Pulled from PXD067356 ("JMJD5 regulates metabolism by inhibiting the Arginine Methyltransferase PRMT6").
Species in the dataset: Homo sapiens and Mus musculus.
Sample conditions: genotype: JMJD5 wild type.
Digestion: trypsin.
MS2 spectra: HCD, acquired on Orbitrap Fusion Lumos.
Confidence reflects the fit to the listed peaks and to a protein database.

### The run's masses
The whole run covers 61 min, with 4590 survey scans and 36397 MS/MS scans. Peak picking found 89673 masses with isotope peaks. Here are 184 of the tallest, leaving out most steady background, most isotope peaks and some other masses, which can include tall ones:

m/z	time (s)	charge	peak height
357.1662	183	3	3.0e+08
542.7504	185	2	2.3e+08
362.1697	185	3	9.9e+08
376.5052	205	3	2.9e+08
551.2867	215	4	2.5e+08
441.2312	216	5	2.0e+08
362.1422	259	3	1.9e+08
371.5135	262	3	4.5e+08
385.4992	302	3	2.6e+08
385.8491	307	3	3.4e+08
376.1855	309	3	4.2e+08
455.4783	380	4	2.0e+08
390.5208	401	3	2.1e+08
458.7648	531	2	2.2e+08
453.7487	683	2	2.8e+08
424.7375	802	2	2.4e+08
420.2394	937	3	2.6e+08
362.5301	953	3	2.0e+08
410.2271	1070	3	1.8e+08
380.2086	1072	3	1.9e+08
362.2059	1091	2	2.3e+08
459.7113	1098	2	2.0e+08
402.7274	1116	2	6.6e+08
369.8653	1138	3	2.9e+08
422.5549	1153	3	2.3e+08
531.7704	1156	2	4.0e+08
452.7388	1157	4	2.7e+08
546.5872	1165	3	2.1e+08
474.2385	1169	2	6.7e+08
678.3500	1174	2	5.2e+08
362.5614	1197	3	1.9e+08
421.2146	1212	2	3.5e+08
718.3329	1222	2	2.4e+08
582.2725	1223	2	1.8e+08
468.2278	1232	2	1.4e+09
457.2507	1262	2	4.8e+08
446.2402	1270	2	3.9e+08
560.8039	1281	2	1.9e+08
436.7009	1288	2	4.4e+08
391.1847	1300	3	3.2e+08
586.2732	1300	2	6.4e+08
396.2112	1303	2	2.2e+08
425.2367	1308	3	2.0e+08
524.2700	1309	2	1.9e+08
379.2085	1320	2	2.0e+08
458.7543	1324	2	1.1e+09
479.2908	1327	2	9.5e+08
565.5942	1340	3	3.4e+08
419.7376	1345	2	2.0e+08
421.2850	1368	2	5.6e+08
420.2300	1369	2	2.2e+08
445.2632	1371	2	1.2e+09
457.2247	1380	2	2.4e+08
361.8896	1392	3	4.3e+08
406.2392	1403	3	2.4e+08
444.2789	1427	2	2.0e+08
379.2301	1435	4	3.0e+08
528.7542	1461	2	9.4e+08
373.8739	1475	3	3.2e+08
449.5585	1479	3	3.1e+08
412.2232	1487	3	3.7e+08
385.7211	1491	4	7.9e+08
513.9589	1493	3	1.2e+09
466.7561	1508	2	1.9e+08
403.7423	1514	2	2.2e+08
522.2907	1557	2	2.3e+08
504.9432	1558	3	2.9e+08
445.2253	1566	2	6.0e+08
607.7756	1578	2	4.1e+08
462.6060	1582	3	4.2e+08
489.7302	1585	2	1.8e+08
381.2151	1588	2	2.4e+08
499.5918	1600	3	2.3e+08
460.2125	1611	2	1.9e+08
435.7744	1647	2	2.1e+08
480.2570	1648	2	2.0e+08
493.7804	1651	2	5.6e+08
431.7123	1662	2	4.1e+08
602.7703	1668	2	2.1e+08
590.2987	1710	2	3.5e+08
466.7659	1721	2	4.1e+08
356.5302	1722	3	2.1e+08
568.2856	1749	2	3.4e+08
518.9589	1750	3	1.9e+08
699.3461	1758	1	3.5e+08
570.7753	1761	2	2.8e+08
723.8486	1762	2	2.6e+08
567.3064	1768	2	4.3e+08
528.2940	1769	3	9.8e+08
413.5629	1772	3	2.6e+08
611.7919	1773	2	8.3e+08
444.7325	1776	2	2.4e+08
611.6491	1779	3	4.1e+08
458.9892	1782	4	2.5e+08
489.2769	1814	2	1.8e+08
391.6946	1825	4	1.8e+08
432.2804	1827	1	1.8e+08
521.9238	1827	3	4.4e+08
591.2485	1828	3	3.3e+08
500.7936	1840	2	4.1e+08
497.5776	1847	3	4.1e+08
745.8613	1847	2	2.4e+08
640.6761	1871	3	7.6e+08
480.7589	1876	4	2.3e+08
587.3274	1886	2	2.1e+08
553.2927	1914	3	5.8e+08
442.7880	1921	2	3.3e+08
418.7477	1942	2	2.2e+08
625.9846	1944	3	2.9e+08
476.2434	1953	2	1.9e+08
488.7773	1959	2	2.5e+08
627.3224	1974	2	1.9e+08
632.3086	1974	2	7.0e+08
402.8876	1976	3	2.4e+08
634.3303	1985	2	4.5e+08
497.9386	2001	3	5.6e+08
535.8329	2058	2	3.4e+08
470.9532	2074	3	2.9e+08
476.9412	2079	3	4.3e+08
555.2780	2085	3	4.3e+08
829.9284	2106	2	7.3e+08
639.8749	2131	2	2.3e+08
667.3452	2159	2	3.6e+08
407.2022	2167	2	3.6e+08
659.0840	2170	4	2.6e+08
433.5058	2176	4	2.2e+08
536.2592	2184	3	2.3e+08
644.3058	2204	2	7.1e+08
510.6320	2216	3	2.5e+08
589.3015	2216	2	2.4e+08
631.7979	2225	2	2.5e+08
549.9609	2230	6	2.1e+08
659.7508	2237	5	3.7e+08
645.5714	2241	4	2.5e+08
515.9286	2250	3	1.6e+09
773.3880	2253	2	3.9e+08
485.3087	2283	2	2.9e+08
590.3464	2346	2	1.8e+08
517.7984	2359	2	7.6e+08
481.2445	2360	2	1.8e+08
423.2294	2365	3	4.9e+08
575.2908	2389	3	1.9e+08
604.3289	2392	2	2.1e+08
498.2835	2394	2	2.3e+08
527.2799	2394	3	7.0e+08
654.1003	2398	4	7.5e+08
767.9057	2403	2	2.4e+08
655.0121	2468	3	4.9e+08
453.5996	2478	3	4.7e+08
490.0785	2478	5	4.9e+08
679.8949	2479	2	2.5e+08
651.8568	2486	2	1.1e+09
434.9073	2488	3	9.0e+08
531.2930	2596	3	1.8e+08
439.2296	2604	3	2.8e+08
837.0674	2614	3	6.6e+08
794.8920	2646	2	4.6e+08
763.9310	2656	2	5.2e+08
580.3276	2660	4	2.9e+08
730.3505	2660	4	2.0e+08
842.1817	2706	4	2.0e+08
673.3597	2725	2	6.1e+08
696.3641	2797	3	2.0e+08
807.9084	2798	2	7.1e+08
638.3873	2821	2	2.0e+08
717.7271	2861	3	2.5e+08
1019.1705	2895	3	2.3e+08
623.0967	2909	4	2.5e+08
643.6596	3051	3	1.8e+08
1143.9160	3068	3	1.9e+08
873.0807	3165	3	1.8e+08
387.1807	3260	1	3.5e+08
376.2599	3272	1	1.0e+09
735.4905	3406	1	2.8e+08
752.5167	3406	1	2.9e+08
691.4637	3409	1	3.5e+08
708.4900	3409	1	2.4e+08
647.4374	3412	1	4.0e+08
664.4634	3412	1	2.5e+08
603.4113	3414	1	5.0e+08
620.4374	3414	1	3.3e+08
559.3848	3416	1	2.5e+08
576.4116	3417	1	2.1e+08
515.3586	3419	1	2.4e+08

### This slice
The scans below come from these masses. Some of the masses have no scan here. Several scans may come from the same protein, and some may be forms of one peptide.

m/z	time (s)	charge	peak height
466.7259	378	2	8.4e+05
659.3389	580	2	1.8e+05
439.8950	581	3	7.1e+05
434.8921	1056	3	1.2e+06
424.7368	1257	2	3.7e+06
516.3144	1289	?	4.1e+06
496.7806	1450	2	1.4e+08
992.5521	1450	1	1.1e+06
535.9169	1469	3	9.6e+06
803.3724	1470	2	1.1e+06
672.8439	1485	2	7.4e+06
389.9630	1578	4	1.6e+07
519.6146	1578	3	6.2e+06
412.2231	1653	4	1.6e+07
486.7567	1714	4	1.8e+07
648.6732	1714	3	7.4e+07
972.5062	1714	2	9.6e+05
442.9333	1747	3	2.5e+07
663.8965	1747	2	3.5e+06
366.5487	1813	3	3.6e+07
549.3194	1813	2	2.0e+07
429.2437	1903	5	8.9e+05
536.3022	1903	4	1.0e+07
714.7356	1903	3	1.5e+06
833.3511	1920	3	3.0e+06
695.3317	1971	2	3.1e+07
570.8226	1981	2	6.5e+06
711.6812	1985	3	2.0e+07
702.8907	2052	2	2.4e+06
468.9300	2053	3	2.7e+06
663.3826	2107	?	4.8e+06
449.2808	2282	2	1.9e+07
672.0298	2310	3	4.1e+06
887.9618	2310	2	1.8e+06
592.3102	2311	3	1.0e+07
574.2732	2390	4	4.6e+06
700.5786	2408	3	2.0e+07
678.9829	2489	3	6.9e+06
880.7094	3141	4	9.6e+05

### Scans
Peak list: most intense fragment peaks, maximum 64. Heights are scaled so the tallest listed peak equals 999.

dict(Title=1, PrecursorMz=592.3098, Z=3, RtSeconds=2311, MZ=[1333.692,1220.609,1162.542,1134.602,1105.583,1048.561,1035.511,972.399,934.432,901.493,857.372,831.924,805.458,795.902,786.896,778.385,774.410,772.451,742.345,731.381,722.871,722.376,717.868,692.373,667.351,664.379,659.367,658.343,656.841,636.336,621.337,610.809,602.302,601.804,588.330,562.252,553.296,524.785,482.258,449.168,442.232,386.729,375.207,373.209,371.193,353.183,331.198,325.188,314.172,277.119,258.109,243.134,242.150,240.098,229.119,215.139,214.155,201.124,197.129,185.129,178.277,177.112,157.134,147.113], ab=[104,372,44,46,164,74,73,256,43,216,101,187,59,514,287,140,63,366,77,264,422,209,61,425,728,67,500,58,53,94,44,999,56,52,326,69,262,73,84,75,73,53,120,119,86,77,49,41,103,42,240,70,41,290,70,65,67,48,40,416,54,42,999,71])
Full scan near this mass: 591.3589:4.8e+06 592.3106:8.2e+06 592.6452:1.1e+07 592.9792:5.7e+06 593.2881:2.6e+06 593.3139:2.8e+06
Leading candidate: ALEQLN[+0.9840]GFELAGRPMK
Estimated probability: 0.99
Close rivals: none
Assignments: 147.113 = y1 | 375.207 = y3 | 588.330 = y5 | 659.367 = y6 | 772.451 = y7 | 386.729 = y7^2+ | 901.493 = y8 | 1048.561 = y9 | 524.785 = y9^2+ | 1105.583 = y10 | 553.296 = y10^2+ | 1220.609 = y11 | 610.809 = y11^2+ | 1333.692 = y12 | 667.351 = y12^2+ | 731.381 = y13^2+ | 795.902 = y14^2+ | 185.129 = b2 | 314.172 = b3 | 442.232 = b4 | 601.804 = y11-18^2+ | 602.302 = y11-17^2+ | 658.343 = y12-18^2+ | 722.376 = y13-18^2+ | 722.871 = y13-17^2+ | 786.896 = y14-18^2+ | 157.134 = a2 | 201.124 = internal-LN[+0.9840]-28 | 214.155 = internal-QL-28 | 215.139 = internal-LE-28 | 229.119 = internal-LN[+0.9840] | 240.098 = internal-EQ-18 | 242.150 = internal-QL | 243.134 = internal-LE | 258.109 = internal-EQ | 277.119 = internal-FE | 353.183 = internal-LEQ-18 | 371.193 = internal-LEQ | 449.168 = internal-N[+0.9840]GFE

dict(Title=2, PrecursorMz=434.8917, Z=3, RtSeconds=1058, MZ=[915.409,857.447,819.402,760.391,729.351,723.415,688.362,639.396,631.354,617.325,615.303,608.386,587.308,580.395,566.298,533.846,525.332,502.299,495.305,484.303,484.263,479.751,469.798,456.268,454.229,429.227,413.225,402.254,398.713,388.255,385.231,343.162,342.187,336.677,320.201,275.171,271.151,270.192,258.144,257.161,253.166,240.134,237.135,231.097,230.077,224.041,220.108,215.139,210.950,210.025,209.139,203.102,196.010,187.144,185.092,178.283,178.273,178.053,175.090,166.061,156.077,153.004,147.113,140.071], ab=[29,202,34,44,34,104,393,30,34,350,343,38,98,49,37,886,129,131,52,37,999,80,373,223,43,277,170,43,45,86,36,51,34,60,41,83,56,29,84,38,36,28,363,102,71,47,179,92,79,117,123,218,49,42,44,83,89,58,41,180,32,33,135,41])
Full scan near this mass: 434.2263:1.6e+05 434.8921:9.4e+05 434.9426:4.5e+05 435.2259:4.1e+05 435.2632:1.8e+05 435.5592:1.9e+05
Leading candidate: NRAAAMAN[+0.9840]NLQK
Estimated probability: 0.95
Close rivals: none
Assignments: 147.113 = y1 | 275.171 = y2 | 388.255 = y3 | 502.299 = y4 | 617.325 = y5 | 688.362 = y6 | 819.402 = y7 | 271.151 = b2 | 342.187 = b3 | 413.225 = b4 | 484.263 = b5 | 615.303 = b6 | 915.409 = b9 | 257.161 = y2-18 | 258.144 = y2-17 | 385.231 = a4 | 456.268 = a5 | 587.308 = a6 | 343.162 = internal-N[+0.9840]NL

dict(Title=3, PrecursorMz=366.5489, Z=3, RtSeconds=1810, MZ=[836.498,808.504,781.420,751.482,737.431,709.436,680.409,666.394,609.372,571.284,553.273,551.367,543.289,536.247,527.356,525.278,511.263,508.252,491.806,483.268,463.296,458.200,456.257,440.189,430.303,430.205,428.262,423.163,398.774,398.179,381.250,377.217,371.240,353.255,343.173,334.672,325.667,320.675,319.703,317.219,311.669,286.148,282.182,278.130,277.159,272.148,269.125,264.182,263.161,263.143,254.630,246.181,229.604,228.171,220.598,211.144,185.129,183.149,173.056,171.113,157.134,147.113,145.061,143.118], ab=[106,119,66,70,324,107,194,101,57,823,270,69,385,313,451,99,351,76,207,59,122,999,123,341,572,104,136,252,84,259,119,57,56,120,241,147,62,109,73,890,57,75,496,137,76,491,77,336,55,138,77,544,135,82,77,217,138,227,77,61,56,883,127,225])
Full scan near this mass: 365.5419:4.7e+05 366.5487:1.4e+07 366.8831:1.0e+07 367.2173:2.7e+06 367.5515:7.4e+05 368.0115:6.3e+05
Leading candidate: DGERLPLAVK
Estimated probability: 0.99
Close rivals: none
Assignments: 147.113 = y1 | 246.181 = y2 | 317.219 = y3 | 430.303 = y4 | 527.356 = y5 | 264.182 = y5^2+ | 398.774 = y7^2+ | 463.296 = y8^2+ | 491.806 = y9^2+ | 173.056 = b2 | 458.200 = b4 | 229.604 = b4^2+ | 571.284 = b5 | 286.148 = b5^2+ | 334.672 = b6^2+ | 781.420 = b7 | 228.171 = y2-18 | 440.189 = b4-18 | 220.598 = b4-18^2+ | 553.273 = b5-18 | 325.667 = b6-18^2+ | 145.061 = a2 | 430.205 = a4 | 543.289 = a5 | 143.118 = internal-AV-28 | 157.134 = internal-LA-28 | 171.113 = internal-AV | 183.149 = internal-LP-28 | 185.129 = internal-LA | 211.144 = internal-LP | 282.182 = internal-PLA | 343.173 = internal-GER | 381.250 = internal-PLAV | 456.257 = internal-GERL

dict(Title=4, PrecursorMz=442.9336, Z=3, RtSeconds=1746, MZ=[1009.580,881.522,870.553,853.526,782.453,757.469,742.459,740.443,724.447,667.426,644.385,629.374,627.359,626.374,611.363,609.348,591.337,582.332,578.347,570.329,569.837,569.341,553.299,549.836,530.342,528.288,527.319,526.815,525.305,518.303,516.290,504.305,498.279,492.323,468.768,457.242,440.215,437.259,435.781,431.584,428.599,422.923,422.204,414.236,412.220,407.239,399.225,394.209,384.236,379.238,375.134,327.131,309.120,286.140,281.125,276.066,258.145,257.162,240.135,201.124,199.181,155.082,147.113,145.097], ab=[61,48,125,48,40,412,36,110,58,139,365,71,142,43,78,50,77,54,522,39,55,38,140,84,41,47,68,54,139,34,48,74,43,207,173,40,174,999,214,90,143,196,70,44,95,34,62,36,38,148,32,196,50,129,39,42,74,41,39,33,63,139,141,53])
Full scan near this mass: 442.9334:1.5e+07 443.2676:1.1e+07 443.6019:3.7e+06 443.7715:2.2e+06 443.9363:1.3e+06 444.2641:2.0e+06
Leading candidate: [+43.0058]-KGDLLLNRVQK
Estimated probability: 0.90
Close rivals: none
Assignments: 147.113 = y1 | 530.342 = y4 | 644.385 = y5 | 757.469 = y6 | 379.238 = y6^2+ | 870.553 = y7 | 435.781 = y7^2+ | 492.323 = y8^2+ | 549.836 = y9^2+ | 578.347 = y10^2+ | 457.242 = b4 | 570.329 = b5 | 526.815 = b9^2+ | 258.145 = y2-17 | 257.162 = y4-17^2+ | 627.359 = y5-17 | 740.443 = y6-17 | 853.526 = y7-17 | 569.341 = y10-18^2+ | 569.837 = y10-17^2+ | 327.131 = b3-17 | 440.215 = b4-17 | 553.299 = b5-17 | 468.768 = b8-17^2+ | 518.303 = b9-17^2+ | 582.332 = b10-17^2+ | 437.259 = precursor-17^3+ | 286.140 = internal-GDL | 384.236 = internal-LNR | 399.225 = internal-GDLL | 498.279 = internal-NRVQ | 527.319 = b9^2+ isotope

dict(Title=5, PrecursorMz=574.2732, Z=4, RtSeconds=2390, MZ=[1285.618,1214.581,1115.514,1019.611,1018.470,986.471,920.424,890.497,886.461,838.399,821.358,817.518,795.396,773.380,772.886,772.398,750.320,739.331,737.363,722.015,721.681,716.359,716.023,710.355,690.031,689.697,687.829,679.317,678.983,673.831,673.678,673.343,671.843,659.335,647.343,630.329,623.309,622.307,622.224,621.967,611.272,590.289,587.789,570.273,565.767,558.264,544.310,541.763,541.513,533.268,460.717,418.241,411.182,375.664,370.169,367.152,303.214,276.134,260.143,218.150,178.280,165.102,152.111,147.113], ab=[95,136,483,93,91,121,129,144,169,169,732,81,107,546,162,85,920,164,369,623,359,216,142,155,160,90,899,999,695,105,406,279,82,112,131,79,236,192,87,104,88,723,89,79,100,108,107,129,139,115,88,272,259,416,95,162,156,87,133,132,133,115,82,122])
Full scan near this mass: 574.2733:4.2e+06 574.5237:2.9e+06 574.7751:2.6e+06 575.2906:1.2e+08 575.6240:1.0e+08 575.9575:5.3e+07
Leading candidate: MKGDYFRYLAEVAC[+57.0215]GDDRK
Estimated probability: 0.99
Close rivals: none
Assignments: 147.113 = y1 | 303.214 = y2 | 152.111 = y2^2+ | 418.241 = y3 | 533.268 = y4 | 590.289 = y5 | 750.320 = y6 | 375.664 = y6^2+ | 821.358 = y7 | 411.182 = y7^2+ | 920.424 = y8 | 460.717 = y8^2+ | 678.983 = y17^3+ | 721.681 = y18^3+ | 541.513 = y18^4+ | 260.143 = b2 | 587.789 = b9^2+ | 623.309 = b10^2+ | 687.829 = b11^2+ | 737.363 = b12^2+ | 772.886 = b13^2+ | 367.152 = y6-17^2+ | 679.317 = b11-17^2+ | 541.763 = y18^4+ isotope | 722.015 = y18^3+ isotope

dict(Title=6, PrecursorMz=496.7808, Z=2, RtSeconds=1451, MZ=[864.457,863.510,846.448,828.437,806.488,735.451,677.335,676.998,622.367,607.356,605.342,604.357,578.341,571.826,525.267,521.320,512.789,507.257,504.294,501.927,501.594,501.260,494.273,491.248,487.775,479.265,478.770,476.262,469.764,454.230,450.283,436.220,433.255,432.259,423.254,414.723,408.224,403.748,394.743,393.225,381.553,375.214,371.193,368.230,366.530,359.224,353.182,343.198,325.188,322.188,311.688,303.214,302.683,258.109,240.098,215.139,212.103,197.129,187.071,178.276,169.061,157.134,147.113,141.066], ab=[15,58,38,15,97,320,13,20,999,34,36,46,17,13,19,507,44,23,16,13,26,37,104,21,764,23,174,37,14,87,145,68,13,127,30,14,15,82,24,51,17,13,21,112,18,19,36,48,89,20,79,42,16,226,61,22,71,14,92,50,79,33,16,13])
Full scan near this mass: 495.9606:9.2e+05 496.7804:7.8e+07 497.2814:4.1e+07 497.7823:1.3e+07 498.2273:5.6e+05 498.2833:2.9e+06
Leading candidate: EGALTAFRK
Estimated probability: 0.99
Close rivals: none
Assignments: 147.113 = y1 | 303.214 = y2 | 450.283 = y3 | 521.320 = y4 | 622.367 = y5 | 311.688 = y5^2+ | 735.451 = y6 | 368.230 = y6^2+ | 806.488 = y7 | 403.748 = y7^2+ | 863.510 = y8 | 432.259 = y8^2+ | 187.071 = b2 | 258.109 = b3 | 371.193 = b4 | 846.448 = b8 | 433.255 = y3-17 | 504.294 = y4-17 | 604.357 = y5-18 | 605.342 = y5-17 | 302.683 = y5-18^2+ | 359.224 = y6-18^2+ | 394.743 = y7-18^2+ | 423.254 = y8-18^2+ | 169.061 = b2-18 | 240.098 = b3-18 | 353.182 = b4-18 | 454.230 = b5-18 | 525.267 = b6-18 | 828.437 = b8-18 | 414.723 = b8-18^2+ | 343.198 = a4 | 487.775 = precursor-18^2+ | 197.129 = internal-LT-18 | 215.139 = internal-LT | 375.214 = internal-AFR | 476.262 = internal-TAFR

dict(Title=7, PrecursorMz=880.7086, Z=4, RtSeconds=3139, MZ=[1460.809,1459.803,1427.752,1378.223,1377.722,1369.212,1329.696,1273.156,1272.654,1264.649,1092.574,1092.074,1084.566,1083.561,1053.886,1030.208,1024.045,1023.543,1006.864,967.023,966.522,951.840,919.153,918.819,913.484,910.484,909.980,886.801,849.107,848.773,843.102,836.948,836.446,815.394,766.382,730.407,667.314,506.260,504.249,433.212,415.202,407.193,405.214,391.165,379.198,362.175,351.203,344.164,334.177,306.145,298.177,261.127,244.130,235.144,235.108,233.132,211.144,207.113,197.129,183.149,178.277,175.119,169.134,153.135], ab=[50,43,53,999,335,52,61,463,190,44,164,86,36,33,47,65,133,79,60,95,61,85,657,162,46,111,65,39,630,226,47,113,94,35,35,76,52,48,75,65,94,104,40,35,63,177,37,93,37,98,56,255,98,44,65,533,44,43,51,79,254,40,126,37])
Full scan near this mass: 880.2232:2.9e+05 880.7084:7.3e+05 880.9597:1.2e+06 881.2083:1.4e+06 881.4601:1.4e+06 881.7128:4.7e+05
Leading candidate: M[+15.9949]ITAAYVPLPTYHNLFPDSMTATQLLVPSRR
Estimated probability: 0.90
Close rivals: none
Assignments: 175.119 = y1 | 1459.803 = y13 | 730.407 = y13^2+ | 836.446 = y15^2+ | 909.980 = y16^2+ | 966.522 = y17^2+ | 1023.543 = y18^2+ | 1092.074 = y19^2+ | 1272.654 = y22^2+ | 848.773 = y22^3+ | 1377.722 = y24^2+ | 918.819 = y24^3+ | 951.840 = y25^3+ | 261.127 = b2 | 362.175 = b3 | 433.212 = b4 | 504.249 = b5 | 667.314 = b6 | 766.382 = b7 | 1083.561 = y19-17^2+ | 1369.212 = y24-17^2+ | 197.129 = b2-64 | 298.177 = b3-64 | 344.164 = b3-18 | 415.202 = b4-18 | 233.132 = a2 | 334.177 = a3 | 405.214 = a4 | 244.130 = internal-TAA | 306.145 = internal-AAY | 391.165 = internal-SMTA | 407.193 = internal-TAAY | 836.948 = y15^2+ isotope | 849.107 = y22^3+ isotope | 910.484 = y16^2+ isotope | 967.023 = y17^2+ isotope | 1024.045 = y18^2+ isotope | 1092.574 = y19^2+ isotope | 1273.156 = y22^2+ isotope | 1378.223 = y24^2+ isotope | 1460.809 = y13 isotope

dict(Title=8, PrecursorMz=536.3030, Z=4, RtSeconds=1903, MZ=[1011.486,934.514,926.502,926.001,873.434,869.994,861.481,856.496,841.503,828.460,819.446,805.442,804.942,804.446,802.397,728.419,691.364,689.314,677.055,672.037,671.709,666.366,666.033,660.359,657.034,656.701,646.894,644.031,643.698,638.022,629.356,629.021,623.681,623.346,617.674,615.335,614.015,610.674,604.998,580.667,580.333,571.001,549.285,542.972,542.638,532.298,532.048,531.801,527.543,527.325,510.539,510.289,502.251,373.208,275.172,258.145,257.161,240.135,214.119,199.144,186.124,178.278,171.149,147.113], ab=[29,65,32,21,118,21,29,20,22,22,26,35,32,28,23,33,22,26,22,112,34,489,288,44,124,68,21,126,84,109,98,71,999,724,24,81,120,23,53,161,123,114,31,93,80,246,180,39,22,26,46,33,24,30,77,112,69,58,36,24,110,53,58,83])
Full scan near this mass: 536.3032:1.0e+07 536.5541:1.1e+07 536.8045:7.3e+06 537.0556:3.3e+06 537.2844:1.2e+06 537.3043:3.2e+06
Leading candidate: NVVGGRRSAWRVISSIEQK
Estimated probability: 0.99
Close rivals: none
Assignments: 147.113 = y1 | 275.172 = y2 | 691.364 = y6 | 804.446 = y7 | 623.346 = y10^2+ | 610.674 = y16^3+ | 643.698 = y17^3+ | 214.119 = b2 | 542.638 = b15^3+ | 869.994 = b16^2+ | 580.333 = b16^3+ | 934.514 = b17^2+ | 666.033 = b18^3+ | 257.161 = y2-18 | 258.145 = y2-17 | 804.942 = b15-17^2+ | 861.481 = b16-17^2+ | 926.001 = b17-17^2+ | 186.124 = a2 | 531.801 = precursor-18^4+ | 532.048 = precursor-17^4+ | 532.298 = precursor-17^4+ isotope | 542.972 = b15^3+ isotope | 580.667 = b16^3+ isotope | 644.031 = y17^3+ isotope | 666.366 = b18^3+ isotope | 805.442 = b15-17^2+ isotope | 926.502 = b17-17^2+ isotope
Probably mixed in: ETLIIEPEK/2 at m/z 536.30, with 373.208 = y3 | 502.251 = y4 | 615.335 = y5 | 728.419 = y6 | 841.503 = y7

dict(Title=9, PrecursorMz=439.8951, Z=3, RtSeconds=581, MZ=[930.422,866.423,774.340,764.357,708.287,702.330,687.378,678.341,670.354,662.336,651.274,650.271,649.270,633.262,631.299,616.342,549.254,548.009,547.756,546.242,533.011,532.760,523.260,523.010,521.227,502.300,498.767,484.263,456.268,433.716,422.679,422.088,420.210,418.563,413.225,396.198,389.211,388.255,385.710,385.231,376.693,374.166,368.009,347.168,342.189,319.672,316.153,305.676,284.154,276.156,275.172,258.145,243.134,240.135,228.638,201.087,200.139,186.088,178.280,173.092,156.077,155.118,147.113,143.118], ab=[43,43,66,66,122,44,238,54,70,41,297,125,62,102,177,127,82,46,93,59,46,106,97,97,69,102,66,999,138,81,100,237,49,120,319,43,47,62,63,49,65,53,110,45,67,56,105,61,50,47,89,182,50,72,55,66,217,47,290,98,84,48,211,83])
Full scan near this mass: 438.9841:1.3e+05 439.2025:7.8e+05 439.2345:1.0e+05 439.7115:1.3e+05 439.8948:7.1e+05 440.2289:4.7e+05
Against scan 2, this peptide measures about 15.01 Da heavier. The peaks in common include that scan's b3, b4, b5, y1, y2, y3 and y4. Moved by the same mass: scan 2's b9 to 930.422.
Leading candidate: NRAAAM[+15.9949]ANNLQK
Estimated probability: 0.99
Close rivals: none
Assignments: 147.113 = y1 | 275.172 = y2 | 388.255 = y3 | 502.300 = y4 | 616.342 = y5 | 687.378 = y6 | 342.189 = b3 | 413.225 = b4 | 484.263 = b5 | 631.299 = b6 | 316.153 = b6^2+ | 702.330 = b7 | 930.422 = b9 | 258.145 = y2-17 | 670.354 = y6-17 | 396.198 = b4-17 | 866.423 = b9-64 | 385.231 = a4 | 456.268 = a5 | 418.563 = precursor-64^3+ | 186.088 = internal-AN
Probably mixed in: ESLESEGK/2 at m/z 439.71, with 420.210 = y4 | 546.242 = b5 | 549.254 = y5 | 662.336 = y6

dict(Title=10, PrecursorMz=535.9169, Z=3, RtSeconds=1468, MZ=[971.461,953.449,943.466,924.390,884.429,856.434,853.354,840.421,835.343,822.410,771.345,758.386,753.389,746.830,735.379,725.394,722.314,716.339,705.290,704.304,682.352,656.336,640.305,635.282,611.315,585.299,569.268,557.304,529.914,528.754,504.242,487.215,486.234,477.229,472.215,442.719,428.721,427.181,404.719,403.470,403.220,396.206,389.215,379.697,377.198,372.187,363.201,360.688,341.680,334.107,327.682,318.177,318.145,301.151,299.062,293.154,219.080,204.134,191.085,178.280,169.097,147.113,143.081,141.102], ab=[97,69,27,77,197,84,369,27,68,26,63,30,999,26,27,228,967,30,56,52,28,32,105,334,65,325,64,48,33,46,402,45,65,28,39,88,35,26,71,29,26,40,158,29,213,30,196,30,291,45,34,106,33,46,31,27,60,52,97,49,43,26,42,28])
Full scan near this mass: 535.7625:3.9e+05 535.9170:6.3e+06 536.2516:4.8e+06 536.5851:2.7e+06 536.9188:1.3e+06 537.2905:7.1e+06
Leading candidate: LGREEPAMSMDANGK
Estimated probability: 0.99
Close rivals: none
Assignments: 147.113 = y1 | 204.134 = y2 | 318.177 = y3 | 389.215 = y4 | 504.242 = y5 | 635.282 = y6 | 318.145 = y6^2+ | 722.314 = y7 | 853.354 = y8 | 427.181 = y8^2+ | 924.390 = y9 | 746.830 = y14^2+ | 585.299 = b5 | 293.154 = b5^2+ | 682.352 = b6 | 341.680 = b6^2+ | 753.389 = b7 | 377.198 = b7^2+ | 884.429 = b8 | 442.719 = b8^2+ | 971.461 = b9 | 486.234 = b9^2+ | 301.151 = y3-17 | 372.187 = y4-17 | 487.215 = y5-17 | 704.304 = y7-18 | 705.290 = y7-17 | 835.343 = y8-18 | 735.379 = b7-18 | 953.449 = b9-18 | 477.229 = b9-18^2+ | 557.304 = a5 | 725.394 = a7 | 856.434 = a8 | 943.466 = a9 | 529.914 = precursor-18^3+ | 141.102 = internal-PA-28 | 169.097 = internal-PA | 191.085 = internal-MS-28 | 219.080 = internal-MS | 334.107 = internal-SMD | 472.215 = internal-GREE

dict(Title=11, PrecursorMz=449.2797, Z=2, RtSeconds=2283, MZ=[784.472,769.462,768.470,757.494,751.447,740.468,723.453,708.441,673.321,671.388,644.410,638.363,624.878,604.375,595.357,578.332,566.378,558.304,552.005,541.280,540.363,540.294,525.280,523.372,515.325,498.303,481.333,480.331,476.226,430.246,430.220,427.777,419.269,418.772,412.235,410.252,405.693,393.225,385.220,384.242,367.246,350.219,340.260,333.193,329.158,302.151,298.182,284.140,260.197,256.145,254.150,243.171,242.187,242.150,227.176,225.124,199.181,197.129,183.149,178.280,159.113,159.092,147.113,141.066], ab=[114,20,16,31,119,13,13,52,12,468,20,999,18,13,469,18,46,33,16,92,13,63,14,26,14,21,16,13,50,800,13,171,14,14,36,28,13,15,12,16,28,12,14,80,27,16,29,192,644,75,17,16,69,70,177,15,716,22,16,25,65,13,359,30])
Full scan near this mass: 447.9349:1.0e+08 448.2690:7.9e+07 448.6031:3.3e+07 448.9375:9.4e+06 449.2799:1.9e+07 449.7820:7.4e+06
Leading candidate: LILQPWK
Estimated probability: 0.80
Close rivals: none
Assignments: 147.113 = y1 | 333.193 = y2 | 430.246 = y3 | 558.304 = y4 | 671.388 = y5 | 784.472 = y6 | 227.176 = b2 | 340.260 = b3 | 751.447 = b6 | 412.235 = y3-18 | 540.294 = y4-18 | 541.280 = y4-17 | 199.181 = a2 | 723.453 = a6 | 242.150 = internal-LQ | 256.145 = internal-PW-28 | 284.140 = internal-PW | 525.280 = internal-LQPW | 159.092 = imm. W

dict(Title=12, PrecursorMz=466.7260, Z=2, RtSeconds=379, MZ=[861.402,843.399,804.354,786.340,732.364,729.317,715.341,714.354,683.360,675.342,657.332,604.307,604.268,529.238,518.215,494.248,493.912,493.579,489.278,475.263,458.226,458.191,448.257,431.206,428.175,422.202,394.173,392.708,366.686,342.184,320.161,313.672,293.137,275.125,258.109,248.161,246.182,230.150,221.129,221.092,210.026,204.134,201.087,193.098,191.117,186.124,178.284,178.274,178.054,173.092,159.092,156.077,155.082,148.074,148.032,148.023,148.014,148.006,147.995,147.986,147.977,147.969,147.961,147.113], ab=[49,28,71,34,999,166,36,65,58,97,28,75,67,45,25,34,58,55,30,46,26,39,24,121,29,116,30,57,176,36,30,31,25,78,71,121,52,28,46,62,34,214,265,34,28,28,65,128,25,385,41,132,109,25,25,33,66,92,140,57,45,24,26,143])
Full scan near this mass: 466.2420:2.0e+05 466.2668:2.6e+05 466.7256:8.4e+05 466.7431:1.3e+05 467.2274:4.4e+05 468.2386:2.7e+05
Leading candidate: AEGAERDGK
Estimated probability: 0.99
Close rivals: none
Assignments: 147.113 = y1 | 204.134 = y2 | 475.263 = y4 | 604.307 = y5 | 675.342 = y6 | 732.364 = y7 | 366.686 = y7^2+ | 861.402 = y8 | 431.206 = y8^2+ | 201.087 = b2 | 258.109 = b3 | 458.191 = b5 | 729.317 = b7 | 786.340 = b8 | 186.124 = y2-18 | 657.332 = y6-18 | 714.354 = y7-18 | 715.341 = y7-17 | 843.399 = y8-18 | 422.202 = y8-18^2+ | 173.092 = a2

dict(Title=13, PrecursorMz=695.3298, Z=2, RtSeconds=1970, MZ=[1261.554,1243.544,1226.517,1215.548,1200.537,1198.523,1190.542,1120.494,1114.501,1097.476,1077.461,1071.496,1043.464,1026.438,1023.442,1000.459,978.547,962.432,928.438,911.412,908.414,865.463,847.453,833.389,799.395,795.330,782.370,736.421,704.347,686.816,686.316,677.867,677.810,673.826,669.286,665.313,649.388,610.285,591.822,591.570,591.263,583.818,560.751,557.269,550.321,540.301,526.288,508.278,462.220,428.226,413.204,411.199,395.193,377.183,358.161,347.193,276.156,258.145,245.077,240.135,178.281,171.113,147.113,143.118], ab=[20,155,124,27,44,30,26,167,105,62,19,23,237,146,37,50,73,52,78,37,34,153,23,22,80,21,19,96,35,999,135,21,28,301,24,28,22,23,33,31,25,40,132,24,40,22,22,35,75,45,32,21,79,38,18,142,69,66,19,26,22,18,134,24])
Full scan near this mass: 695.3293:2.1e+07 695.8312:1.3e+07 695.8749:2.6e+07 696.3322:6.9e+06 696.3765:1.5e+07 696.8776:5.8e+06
Leading candidate: [+43.0058]-RLDEELEDAEK
Estimated probability: 0.90
Close rivals: none
Assignments: 147.113 = y1 | 276.156 = y2 | 347.193 = y3 | 462.220 = y4 | 591.263 = y5 | 704.347 = y6 | 833.389 = y7 | 962.432 = y8 | 1077.461 = y9 | 1190.542 = y10 | 428.226 = b3 | 557.269 = b4 | 686.316 = b5 | 799.395 = b6 | 928.438 = b7 | 1043.464 = b8 | 1114.501 = b9 | 1243.544 = b10 | 258.145 = y2-18 | 411.199 = b3-17 | 669.286 = b5-17 | 782.370 = b6-17 | 911.412 = b7-17 | 1026.438 = b8-17 | 1097.476 = b9-17 | 1226.517 = b10-17 | 1215.548 = a10 | 686.816 = precursor-17^2+ | 245.077 = internal-DE | 358.161 = internal-LDE

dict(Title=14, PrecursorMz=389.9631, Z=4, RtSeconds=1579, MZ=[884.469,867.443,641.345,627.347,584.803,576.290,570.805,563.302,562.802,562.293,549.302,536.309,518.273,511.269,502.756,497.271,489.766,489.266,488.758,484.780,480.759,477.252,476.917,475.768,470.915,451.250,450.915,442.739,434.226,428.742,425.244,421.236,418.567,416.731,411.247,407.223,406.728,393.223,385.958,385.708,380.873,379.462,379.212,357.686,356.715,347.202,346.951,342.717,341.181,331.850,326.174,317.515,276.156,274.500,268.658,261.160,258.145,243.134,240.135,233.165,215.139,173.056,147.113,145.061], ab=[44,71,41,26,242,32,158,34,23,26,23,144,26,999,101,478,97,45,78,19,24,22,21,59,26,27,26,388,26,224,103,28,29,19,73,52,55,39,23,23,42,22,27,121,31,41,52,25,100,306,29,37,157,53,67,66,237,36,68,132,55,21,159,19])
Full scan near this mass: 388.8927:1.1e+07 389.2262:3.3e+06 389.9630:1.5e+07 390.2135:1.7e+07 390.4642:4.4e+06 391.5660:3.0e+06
Leading candidate: [+43.0058]-EQRTRVAHFLEK
Estimated probability: 0.85
Close rivals: none
Assignments: 147.113 = y1 | 276.156 = y2 | 536.309 = y4 | 268.658 = y4^2+ | 346.951 = y11^4+ | 173.056 = b1 | 357.686 = b5^2+ | 407.223 = b6^2+ | 884.469 = b7 | 442.739 = b7^2+ | 511.269 = b8^2+ | 341.181 = b8^3+ | 584.803 = b9^2+ | 641.345 = b10^2+ | 470.915 = b11^3+ | 258.145 = y2-18 | 867.443 = b7-17 | 434.226 = b7-17^2+ | 502.756 = b8-17^2+ | 576.290 = b9-17^2+ | 145.061 = a1 | 385.708 = precursor-17^4+ | 215.139 = internal-LE-28 | 233.165 = internal-FL-28 | 243.134 = internal-LE | 261.160 = internal-FL | 347.202 = y11^4+ isotope | 385.958 = precursor-17^4+ isotope

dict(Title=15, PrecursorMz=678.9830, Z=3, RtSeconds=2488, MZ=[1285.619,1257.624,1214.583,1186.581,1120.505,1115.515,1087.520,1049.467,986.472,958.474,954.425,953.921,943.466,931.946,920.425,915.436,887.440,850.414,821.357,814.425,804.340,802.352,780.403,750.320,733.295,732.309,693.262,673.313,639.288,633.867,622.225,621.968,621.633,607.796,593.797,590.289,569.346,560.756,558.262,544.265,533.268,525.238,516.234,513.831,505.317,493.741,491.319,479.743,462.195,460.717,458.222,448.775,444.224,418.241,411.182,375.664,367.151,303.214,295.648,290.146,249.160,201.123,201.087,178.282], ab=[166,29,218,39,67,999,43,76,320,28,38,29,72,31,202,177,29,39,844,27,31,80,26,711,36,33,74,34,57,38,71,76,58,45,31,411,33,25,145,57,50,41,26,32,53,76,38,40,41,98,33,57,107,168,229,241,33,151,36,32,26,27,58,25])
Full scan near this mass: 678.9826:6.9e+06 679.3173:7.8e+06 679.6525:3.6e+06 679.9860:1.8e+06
Relative to scan 5, the neutral mass is about 259.14 Da lighter. Recurring here: scan 5's y4, y5, y6, y6^2+, y7, y7^2+, y8 and y8^2+. Moved by the same mass, divided by the ion's charge: that scan's b9^2+ to 458.222 (b7^2+ here), b10^2+ to 493.741 (b8^2+ here), b11^2+ to 558.262 (b9^2+ here), b12^2+ to 607.796 (b10^2+ here).
Leading candidate: GDYFRYLAEVAC[+57.0215]GDDRK
Estimated probability: 0.99
Close rivals: none
Assignments: 303.214 = y2 | 418.241 = y3 | 533.268 = y4 | 590.289 = y5 | 295.648 = y5^2+ | 750.320 = y6 | 375.664 = y6^2+ | 821.357 = y7 | 411.182 = y7^2+ | 920.425 = y8 | 460.717 = y8^2+ | 1049.467 = y9 | 525.238 = y9^2+ | 1120.505 = y10 | 560.756 = y10^2+ | 850.414 = y14^2+ | 931.946 = y15^2+ | 621.633 = y15^3+ | 639.288 = b5 | 802.352 = b6 | 915.436 = b7 | 458.222 = b7^2+ | 986.472 = b8 | 493.741 = b8^2+ | 1115.515 = b9 | 558.262 = b9^2+ | 1214.583 = b10 | 607.796 = b10^2+ | 1285.619 = b11 | 732.309 = y6-18 | 733.295 = y6-17 | 367.151 = y6-17^2+ | 887.440 = a7 | 958.474 = a8 | 1087.520 = a9 | 1186.581 = a10 | 1257.624 = a11 | 673.313 = precursor-17^3+ | 201.087 = internal-AE | 621.968 = y15^3+ isotope

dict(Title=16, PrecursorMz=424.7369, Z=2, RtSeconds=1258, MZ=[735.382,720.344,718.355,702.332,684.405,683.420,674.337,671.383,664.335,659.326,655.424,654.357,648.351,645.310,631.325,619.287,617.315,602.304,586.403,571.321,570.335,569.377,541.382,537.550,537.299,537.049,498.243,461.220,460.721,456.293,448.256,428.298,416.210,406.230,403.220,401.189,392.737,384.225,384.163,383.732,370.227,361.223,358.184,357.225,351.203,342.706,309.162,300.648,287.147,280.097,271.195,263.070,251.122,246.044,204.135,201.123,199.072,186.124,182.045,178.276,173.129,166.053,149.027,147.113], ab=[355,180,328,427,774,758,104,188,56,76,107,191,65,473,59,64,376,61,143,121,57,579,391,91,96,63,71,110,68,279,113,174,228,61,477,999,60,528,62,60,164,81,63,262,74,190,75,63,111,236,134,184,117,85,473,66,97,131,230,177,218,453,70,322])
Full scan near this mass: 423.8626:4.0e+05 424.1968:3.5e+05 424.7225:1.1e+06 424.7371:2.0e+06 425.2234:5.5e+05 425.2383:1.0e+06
Leading candidate: LSRVINM[+15.9949]
Estimated probability: 0.99
Close rivals: none
Assignments: 166.053 = y1 | 280.097 = y2 | 648.351 = y5 | 735.382 = y6 | 201.123 = b2 | 357.225 = b3 | 456.293 = b4 | 569.377 = b5 | 683.420 = b6 | 263.070 = y2-17 | 631.325 = y5-17 | 671.383 = y6-64 | 718.355 = y6-17 | 173.129 = a2 | 428.298 = a4 | 541.382 = a5 | 655.424 = a6 | 392.737 = precursor-64^2+

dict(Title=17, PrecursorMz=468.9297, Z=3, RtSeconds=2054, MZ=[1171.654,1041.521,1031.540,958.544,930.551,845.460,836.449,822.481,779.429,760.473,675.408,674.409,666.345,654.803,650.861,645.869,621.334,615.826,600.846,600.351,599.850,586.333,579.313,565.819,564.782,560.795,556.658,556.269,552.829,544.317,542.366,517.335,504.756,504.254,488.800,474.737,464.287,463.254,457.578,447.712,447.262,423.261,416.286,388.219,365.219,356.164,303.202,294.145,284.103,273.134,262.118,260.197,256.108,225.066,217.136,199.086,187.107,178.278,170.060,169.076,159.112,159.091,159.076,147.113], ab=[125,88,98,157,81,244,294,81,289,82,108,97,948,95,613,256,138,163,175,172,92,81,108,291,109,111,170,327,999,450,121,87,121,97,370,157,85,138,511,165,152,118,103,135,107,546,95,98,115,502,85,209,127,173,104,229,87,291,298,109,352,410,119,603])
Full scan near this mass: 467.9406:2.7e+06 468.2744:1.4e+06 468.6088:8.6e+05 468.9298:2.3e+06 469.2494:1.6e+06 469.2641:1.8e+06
Leading candidate: NWQNVRALYIK
Estimated probability: 0.99
Close rivals: none
Assignments: 147.113 = y1 | 260.197 = y2 | 423.261 = y3 | 488.800 = y8^2+ | 552.829 = y9^2+ | 645.869 = y10^2+ | 544.317 = y9-17^2+ | 284.103 = b2-17 | 564.782 = b9-17^2+ | 273.134 = a2 | 463.254 = precursor-17^3+ | 159.091 = imm. W
Probably mixed in: TGISDVFAK/2 at m/z 469.25, with 159.076 = b2 | 365.219 = y3 | 464.287 = y4 | 579.313 = y5 | 666.345 = y6 | 779.429 = y7 | 836.449 = y8

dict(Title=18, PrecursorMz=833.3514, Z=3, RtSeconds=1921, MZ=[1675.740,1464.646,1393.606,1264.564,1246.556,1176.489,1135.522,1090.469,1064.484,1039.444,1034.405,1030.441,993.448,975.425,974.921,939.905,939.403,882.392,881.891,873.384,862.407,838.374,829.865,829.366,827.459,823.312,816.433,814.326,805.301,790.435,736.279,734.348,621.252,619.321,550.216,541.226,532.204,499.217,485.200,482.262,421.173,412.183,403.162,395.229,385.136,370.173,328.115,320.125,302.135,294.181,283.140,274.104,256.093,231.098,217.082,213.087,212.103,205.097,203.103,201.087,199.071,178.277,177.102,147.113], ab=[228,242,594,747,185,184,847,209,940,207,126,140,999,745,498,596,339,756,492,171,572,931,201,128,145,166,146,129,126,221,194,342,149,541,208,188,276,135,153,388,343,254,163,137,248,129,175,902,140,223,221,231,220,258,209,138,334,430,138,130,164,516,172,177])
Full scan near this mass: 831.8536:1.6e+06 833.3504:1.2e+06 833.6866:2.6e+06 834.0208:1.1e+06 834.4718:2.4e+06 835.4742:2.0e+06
Leading candidate: no reliable match

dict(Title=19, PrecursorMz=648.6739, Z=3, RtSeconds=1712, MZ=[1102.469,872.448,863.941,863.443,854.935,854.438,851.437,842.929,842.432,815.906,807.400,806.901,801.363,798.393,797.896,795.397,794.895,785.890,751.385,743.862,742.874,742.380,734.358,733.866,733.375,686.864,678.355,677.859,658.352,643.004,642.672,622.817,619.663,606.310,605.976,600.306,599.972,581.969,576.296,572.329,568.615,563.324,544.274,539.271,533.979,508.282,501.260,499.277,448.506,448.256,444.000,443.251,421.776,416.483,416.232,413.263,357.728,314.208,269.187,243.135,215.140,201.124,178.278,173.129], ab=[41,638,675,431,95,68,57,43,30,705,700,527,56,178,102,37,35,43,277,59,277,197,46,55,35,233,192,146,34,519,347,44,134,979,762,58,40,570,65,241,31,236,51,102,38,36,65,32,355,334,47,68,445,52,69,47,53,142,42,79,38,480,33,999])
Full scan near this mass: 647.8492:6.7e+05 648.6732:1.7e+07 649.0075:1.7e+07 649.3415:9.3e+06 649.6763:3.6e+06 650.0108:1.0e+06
Leading candidate: SLIEEGGDWDRRNRLK
Estimated probability: 0.90
Close rivals: none
Assignments: 421.776 = y6^2+ | 572.329 = y8^2+ | 658.352 = y10^2+ | 686.864 = y11^2+ | 751.385 = y12^2+ | 815.906 = y13^2+ | 544.274 = y13^3+ | 872.448 = y14^2+ | 581.969 = y14^3+ | 619.663 = y15^3+ | 201.124 = b2 | 314.208 = b3 | 443.251 = b4 | 801.363 = b8 | 1102.469 = b10 | 413.263 = y6-17^2+ | 563.324 = y8-18^2+ | 677.859 = y11-18^2+ | 678.355 = y11-17^2+ | 742.380 = y12-18^2+ | 742.874 = y12-17^2+ | 806.901 = y13-18^2+ | 807.400 = y13-17^2+ | 863.443 = y14-18^2+ | 863.941 = y14-17^2+ | 173.129 = a2 | 642.672 = precursor-18^3+ | 643.004 = precursor-17^3+ | 215.140 = internal-IE-28 | 243.135 = internal-IE

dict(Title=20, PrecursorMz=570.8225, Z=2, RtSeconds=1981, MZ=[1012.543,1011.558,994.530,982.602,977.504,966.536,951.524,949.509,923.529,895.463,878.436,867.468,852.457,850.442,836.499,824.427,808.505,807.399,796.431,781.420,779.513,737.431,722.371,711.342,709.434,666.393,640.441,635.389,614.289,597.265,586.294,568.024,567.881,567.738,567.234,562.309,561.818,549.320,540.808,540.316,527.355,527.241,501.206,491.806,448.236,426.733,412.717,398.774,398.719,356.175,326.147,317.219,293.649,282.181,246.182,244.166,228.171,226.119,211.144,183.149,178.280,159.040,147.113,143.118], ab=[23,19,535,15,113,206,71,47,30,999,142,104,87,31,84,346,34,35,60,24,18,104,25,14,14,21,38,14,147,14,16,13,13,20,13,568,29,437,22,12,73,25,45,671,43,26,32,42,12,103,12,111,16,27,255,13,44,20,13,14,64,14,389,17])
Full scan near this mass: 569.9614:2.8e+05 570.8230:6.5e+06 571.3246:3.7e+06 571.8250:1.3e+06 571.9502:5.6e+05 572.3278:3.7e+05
Compared with scan 3, the neutral mass is about 43.01 Da heavier. Shared peaks include that scan's y1, y2, y3, y5, y7^2+ and y9^2+. Moved by the same mass, divided by the ion's charge: that scan's b4 to 501.206, b5 to 614.289, b6^2+ to 356.175, b7 to 824.427.
Leading candidate: [+43.0058]-DGERLPLAVK
Estimated probability: 0.85
Close rivals: none
Assignments: 147.113 = y1 | 246.182 = y2 | 317.219 = y3 | 527.355 = y5 | 640.441 = y6 | 398.774 = y7^2+ | 982.602 = y9 | 491.806 = y9^2+ | 159.040 = b1 | 501.206 = b4 | 614.289 = b5 | 711.342 = b6 | 356.175 = b6^2+ | 824.427 = b7 | 412.717 = b7^2+ | 895.463 = b8 | 448.236 = b8^2+ | 994.530 = b9 | 228.171 = y2-18 | 779.513 = y7-17 | 597.265 = b5-17 | 807.399 = b7-17 | 878.436 = b8-17 | 977.504 = b9-17 | 586.294 = a5 | 796.431 = a7 | 867.468 = a8 | 966.536 = a9 | 561.818 = precursor-18^2+ | 562.309 = precursor-17^2+ | 183.149 = internal-LP-28 | 211.144 = internal-LP | 282.181 = internal-PLA

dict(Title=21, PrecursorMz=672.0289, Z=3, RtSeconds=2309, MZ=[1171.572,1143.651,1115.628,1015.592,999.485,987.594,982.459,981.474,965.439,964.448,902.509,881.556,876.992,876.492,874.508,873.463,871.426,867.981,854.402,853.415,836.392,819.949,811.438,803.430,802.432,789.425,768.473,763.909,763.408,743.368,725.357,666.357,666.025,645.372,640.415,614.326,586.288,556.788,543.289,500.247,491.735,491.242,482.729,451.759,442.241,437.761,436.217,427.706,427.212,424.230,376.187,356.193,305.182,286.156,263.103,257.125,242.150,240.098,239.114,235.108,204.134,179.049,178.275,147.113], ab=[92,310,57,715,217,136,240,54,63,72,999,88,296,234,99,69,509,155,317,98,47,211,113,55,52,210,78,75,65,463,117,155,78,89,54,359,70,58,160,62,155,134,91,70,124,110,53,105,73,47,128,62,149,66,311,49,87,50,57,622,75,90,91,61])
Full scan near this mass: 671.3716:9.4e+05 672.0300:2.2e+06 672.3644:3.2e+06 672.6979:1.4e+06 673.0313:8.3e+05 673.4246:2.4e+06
Leading candidate: DFLLRSGLLQQEATHTGK
Estimated probability: 0.99
Close rivals: none
Assignments: 147.113 = y1 | 204.134 = y2 | 305.182 = y3 | 442.241 = y4 | 543.289 = y5 | 614.326 = y6 | 743.368 = y7 | 871.426 = y8 | 436.217 = y8^2+ | 999.485 = y9 | 500.247 = y9^2+ | 556.788 = y10^2+ | 763.408 = y14^2+ | 819.949 = y15^2+ | 876.492 = y16^2+ | 263.103 = b2 | 376.187 = b3 | 645.372 = b5 | 789.425 = b7 | 902.509 = b8 | 451.759 = b8^2+ | 1015.592 = b9 | 1143.651 = b10 | 424.230 = y4-18 | 725.357 = y7-18 | 853.415 = y8-18 | 854.402 = y8-17 | 427.212 = y8-18^2+ | 427.706 = y8-17^2+ | 981.474 = y9-18 | 982.459 = y9-17 | 491.242 = y9-18^2+ | 491.735 = y9-17^2+ | 811.438 = y15-17^2+ | 867.981 = y16-17^2+ | 235.108 = a2 | 987.594 = a9 | 666.025 = precursor-18^3+ | 666.357 = precursor-17^3+ | 239.114 = internal-TH | 242.150 = internal-LQ | 257.125 = internal-QQ | 763.909 = y14^2+ isotope | 876.992 = y16^2+ isotope

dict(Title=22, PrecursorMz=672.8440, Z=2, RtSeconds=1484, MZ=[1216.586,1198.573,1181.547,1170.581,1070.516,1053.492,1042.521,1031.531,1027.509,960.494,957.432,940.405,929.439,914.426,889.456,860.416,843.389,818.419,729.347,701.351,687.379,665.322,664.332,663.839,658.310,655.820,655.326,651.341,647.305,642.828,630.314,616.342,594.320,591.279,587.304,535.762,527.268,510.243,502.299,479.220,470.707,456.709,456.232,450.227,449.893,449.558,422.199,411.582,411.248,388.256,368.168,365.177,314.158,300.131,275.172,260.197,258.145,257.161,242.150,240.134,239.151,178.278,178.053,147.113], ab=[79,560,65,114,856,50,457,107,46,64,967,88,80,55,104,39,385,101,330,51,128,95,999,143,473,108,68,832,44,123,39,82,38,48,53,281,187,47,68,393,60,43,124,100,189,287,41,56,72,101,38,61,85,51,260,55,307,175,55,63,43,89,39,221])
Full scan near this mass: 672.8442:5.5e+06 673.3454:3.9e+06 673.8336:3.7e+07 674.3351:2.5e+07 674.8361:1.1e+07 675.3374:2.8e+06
Compared with scan 9, the neutral mass is about 27.01 Da heavier. The peaks in common include scan 9's y1, y2, y3, y4, y5 and y6. Shifted by that mass: that scan's b6 to 658.310, b7 to 729.347, b9 to 957.432.
Leading candidate: [+43.0058]-NRAAAMANNLQK
Estimated probability: 0.70
Close rivals: none
Assignments: 147.113 = y1 | 275.172 = y2 | 388.256 = y3 | 502.299 = y4 | 616.342 = y5 | 687.379 = y6 | 818.419 = y7 | 889.456 = y8 | 960.494 = y9 | 1031.531 = y10 | 594.320 = y11^2+ | 314.158 = b2 | 456.232 = b4 | 527.268 = b5 | 658.310 = b6 | 729.347 = b7 | 365.177 = b7^2+ | 843.389 = b8 | 422.199 = b8^2+ | 957.432 = b9 | 479.220 = b9^2+ | 1070.516 = b10 | 535.762 = b10^2+ | 1198.573 = b11 | 257.161 = y2-18 | 258.145 = y2-17 | 368.168 = b3-17 | 510.243 = b5-17 | 940.405 = b9-17 | 470.707 = b9-17^2+ | 1053.492 = b10-17 | 1181.547 = b11-17 | 591.279 = b11-17^2+ | 630.314 = a6 | 701.351 = a7 | 929.439 = a9 | 1042.521 = a10 | 1170.581 = a11 | 663.839 = precursor-18^2+ | 664.332 = precursor-17^2+ | 242.150 = internal-LQ | 300.131 = internal-ANN

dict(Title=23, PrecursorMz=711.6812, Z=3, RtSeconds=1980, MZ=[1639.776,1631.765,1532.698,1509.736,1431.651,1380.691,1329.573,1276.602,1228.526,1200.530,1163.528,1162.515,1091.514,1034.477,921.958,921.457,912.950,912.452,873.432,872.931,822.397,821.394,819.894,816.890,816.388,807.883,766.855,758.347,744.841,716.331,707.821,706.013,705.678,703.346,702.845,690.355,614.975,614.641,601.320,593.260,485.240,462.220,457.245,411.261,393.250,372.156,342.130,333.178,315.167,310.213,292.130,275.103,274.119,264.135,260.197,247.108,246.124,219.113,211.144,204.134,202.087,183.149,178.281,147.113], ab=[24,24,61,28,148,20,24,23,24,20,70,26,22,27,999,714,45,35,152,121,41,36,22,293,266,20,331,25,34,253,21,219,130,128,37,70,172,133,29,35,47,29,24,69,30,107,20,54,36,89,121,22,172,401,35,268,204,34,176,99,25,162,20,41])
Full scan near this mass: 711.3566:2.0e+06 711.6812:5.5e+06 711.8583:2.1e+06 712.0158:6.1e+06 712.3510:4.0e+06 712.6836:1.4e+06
Leading candidate: QYPLVTPNEERNVMEEGK
Estimated probability: 0.99
Close rivals: none
Assignments: 147.113 = y1 | 204.134 = y2 | 333.178 = y3 | 462.220 = y4 | 593.260 = y5 | 1091.514 = y9 | 1431.651 = y12 | 716.331 = y12^2+ | 1532.698 = y13 | 766.855 = y13^2+ | 1631.765 = y14 | 816.388 = y14^2+ | 872.931 = y15^2+ | 921.457 = y16^2+ | 614.641 = y16^3+ | 292.130 = b2 | 315.167 = y3-18 | 707.821 = y12-17^2+ | 758.347 = y13-17^2+ | 807.883 = y14-17^2+ | 912.452 = y16-18^2+ | 912.950 = y16-17^2+ | 274.119 = b2-18 | 275.103 = b2-17 | 372.156 = b3-17 | 485.240 = b4-17 | 264.135 = a2 | 705.678 = precursor-18^3+ | 706.013 = precursor-17^3+ | 183.149 = internal-PL-28 | 211.144 = internal-PL | 310.213 = internal-PLV | 411.261 = internal-PLVT | 614.975 = y16^3+ isotope | 816.890 = y14^2+ isotope | 873.432 = y15^2+ isotope | 921.958 = y16^2+ isotope

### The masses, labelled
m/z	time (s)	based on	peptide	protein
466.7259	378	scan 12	AEGAERDGK	COPB2
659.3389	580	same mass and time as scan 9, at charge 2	NRAAAM[+15.9949]ANNLQK	RBM39
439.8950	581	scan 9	NRAAAM[+15.9949]ANNLQK	RBM39
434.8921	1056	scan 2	NRAAAMAN[+0.9840]NLQK	RBM39
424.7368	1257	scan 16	LSRVINM[+15.9949]	PSMD6
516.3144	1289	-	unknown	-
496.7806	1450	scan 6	EGALTAFRK	PSMD6
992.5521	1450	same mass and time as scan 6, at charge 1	EGALTAFRK	PSMD6
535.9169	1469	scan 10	LGREEPAMSMDANGK	COPB2
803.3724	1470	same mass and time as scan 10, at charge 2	LGREEPAMSMDANGK	COPB2
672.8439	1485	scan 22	[+43.0058]-NRAAAMANNLQK (uncertain)	RBM39, if the peptide is right
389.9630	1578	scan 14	[+43.0058]-EQRTRVAHFLEK	COPB2
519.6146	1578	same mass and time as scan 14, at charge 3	[+43.0058]-EQRTRVAHFLEK	COPB2
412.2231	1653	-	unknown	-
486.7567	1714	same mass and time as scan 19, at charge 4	SLIEEGGDWDRRNRLK	PSMD6
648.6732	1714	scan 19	SLIEEGGDWDRRNRLK	PSMD6
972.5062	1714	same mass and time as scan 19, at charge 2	SLIEEGGDWDRRNRLK	PSMD6
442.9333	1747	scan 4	[+43.0058]-KGDLLLNRVQK	PSMD6
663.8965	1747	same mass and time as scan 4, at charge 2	[+43.0058]-KGDLLLNRVQK	PSMD6
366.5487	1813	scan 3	DGERLPLAVK	COPB2
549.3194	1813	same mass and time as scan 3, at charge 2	DGERLPLAVK	COPB2
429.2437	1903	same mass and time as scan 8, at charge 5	NVVGGRRSAWRVISSIEQK	YWHAQ
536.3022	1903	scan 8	NVVGGRRSAWRVISSIEQK	YWHAQ
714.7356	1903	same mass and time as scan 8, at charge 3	NVVGGRRSAWRVISSIEQK	YWHAQ
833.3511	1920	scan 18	unknown	-
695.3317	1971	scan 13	[+43.0058]-RLDEELEDAEK	PSMD6
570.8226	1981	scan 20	[+43.0058]-DGERLPLAVK	COPB2
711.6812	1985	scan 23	QYPLVTPNEERNVMEEGK	COPB2
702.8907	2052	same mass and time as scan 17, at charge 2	NWQNVRALYIK	RPL10A
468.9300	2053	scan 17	NWQNVRALYIK	RPL10A
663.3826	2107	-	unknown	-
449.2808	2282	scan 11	LILQPWK (uncertain)	TFIP11, if the peptide is right
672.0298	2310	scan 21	DFLLRSGLLQQEATHTGK	ZNF552
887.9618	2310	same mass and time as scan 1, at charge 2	ALEQLN[+0.9840]GFELAGRPMK	RBM39
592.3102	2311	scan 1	ALEQLN[+0.9840]GFELAGRPMK	RBM39
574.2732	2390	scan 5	MKGDYFRYLAEVAC[+57.0215]GDDRK	YWHAQ
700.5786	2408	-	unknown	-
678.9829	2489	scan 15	GDYFRYLAEVAC[+57.0215]GDDRK	YWHAQ
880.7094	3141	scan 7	M[+15.9949]ITAAYVPLPTYHNLFPDSMTATQLLVPSRR	RBM39

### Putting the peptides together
- Scans 1, 2, 7 and 9: 3 peptides of RNA-binding protein 39 (RBM39, Q14498). These scans cover residues 233-244, 307-322 and 500-530 of its 530 residues. Scan 22 may belong here too.
- Scans 3, 10, 12, 14, 20 and 23: 5 peptides of Coatomer subunit beta' (COPB2, P35606). These scans cover residues 299-313, 337-346, 616-627, 716-724 and 823-840 of its 906 residues.
- Scans 4, 6, 13, 16 and 19: 5 peptides of 26S proteasome non-ATPase regulatory subunit 6 (PSMD6, Q15008). These scans cover residues 83-93, 118-126, 166-181 and 372-389 of its 389 residues.
- Scans 5, 8 and 15: 3 peptides of 14-3-3 protein theta (YWHAQ, P27348). These scans cover residues 50-68 and 121-139 of its 245 residues.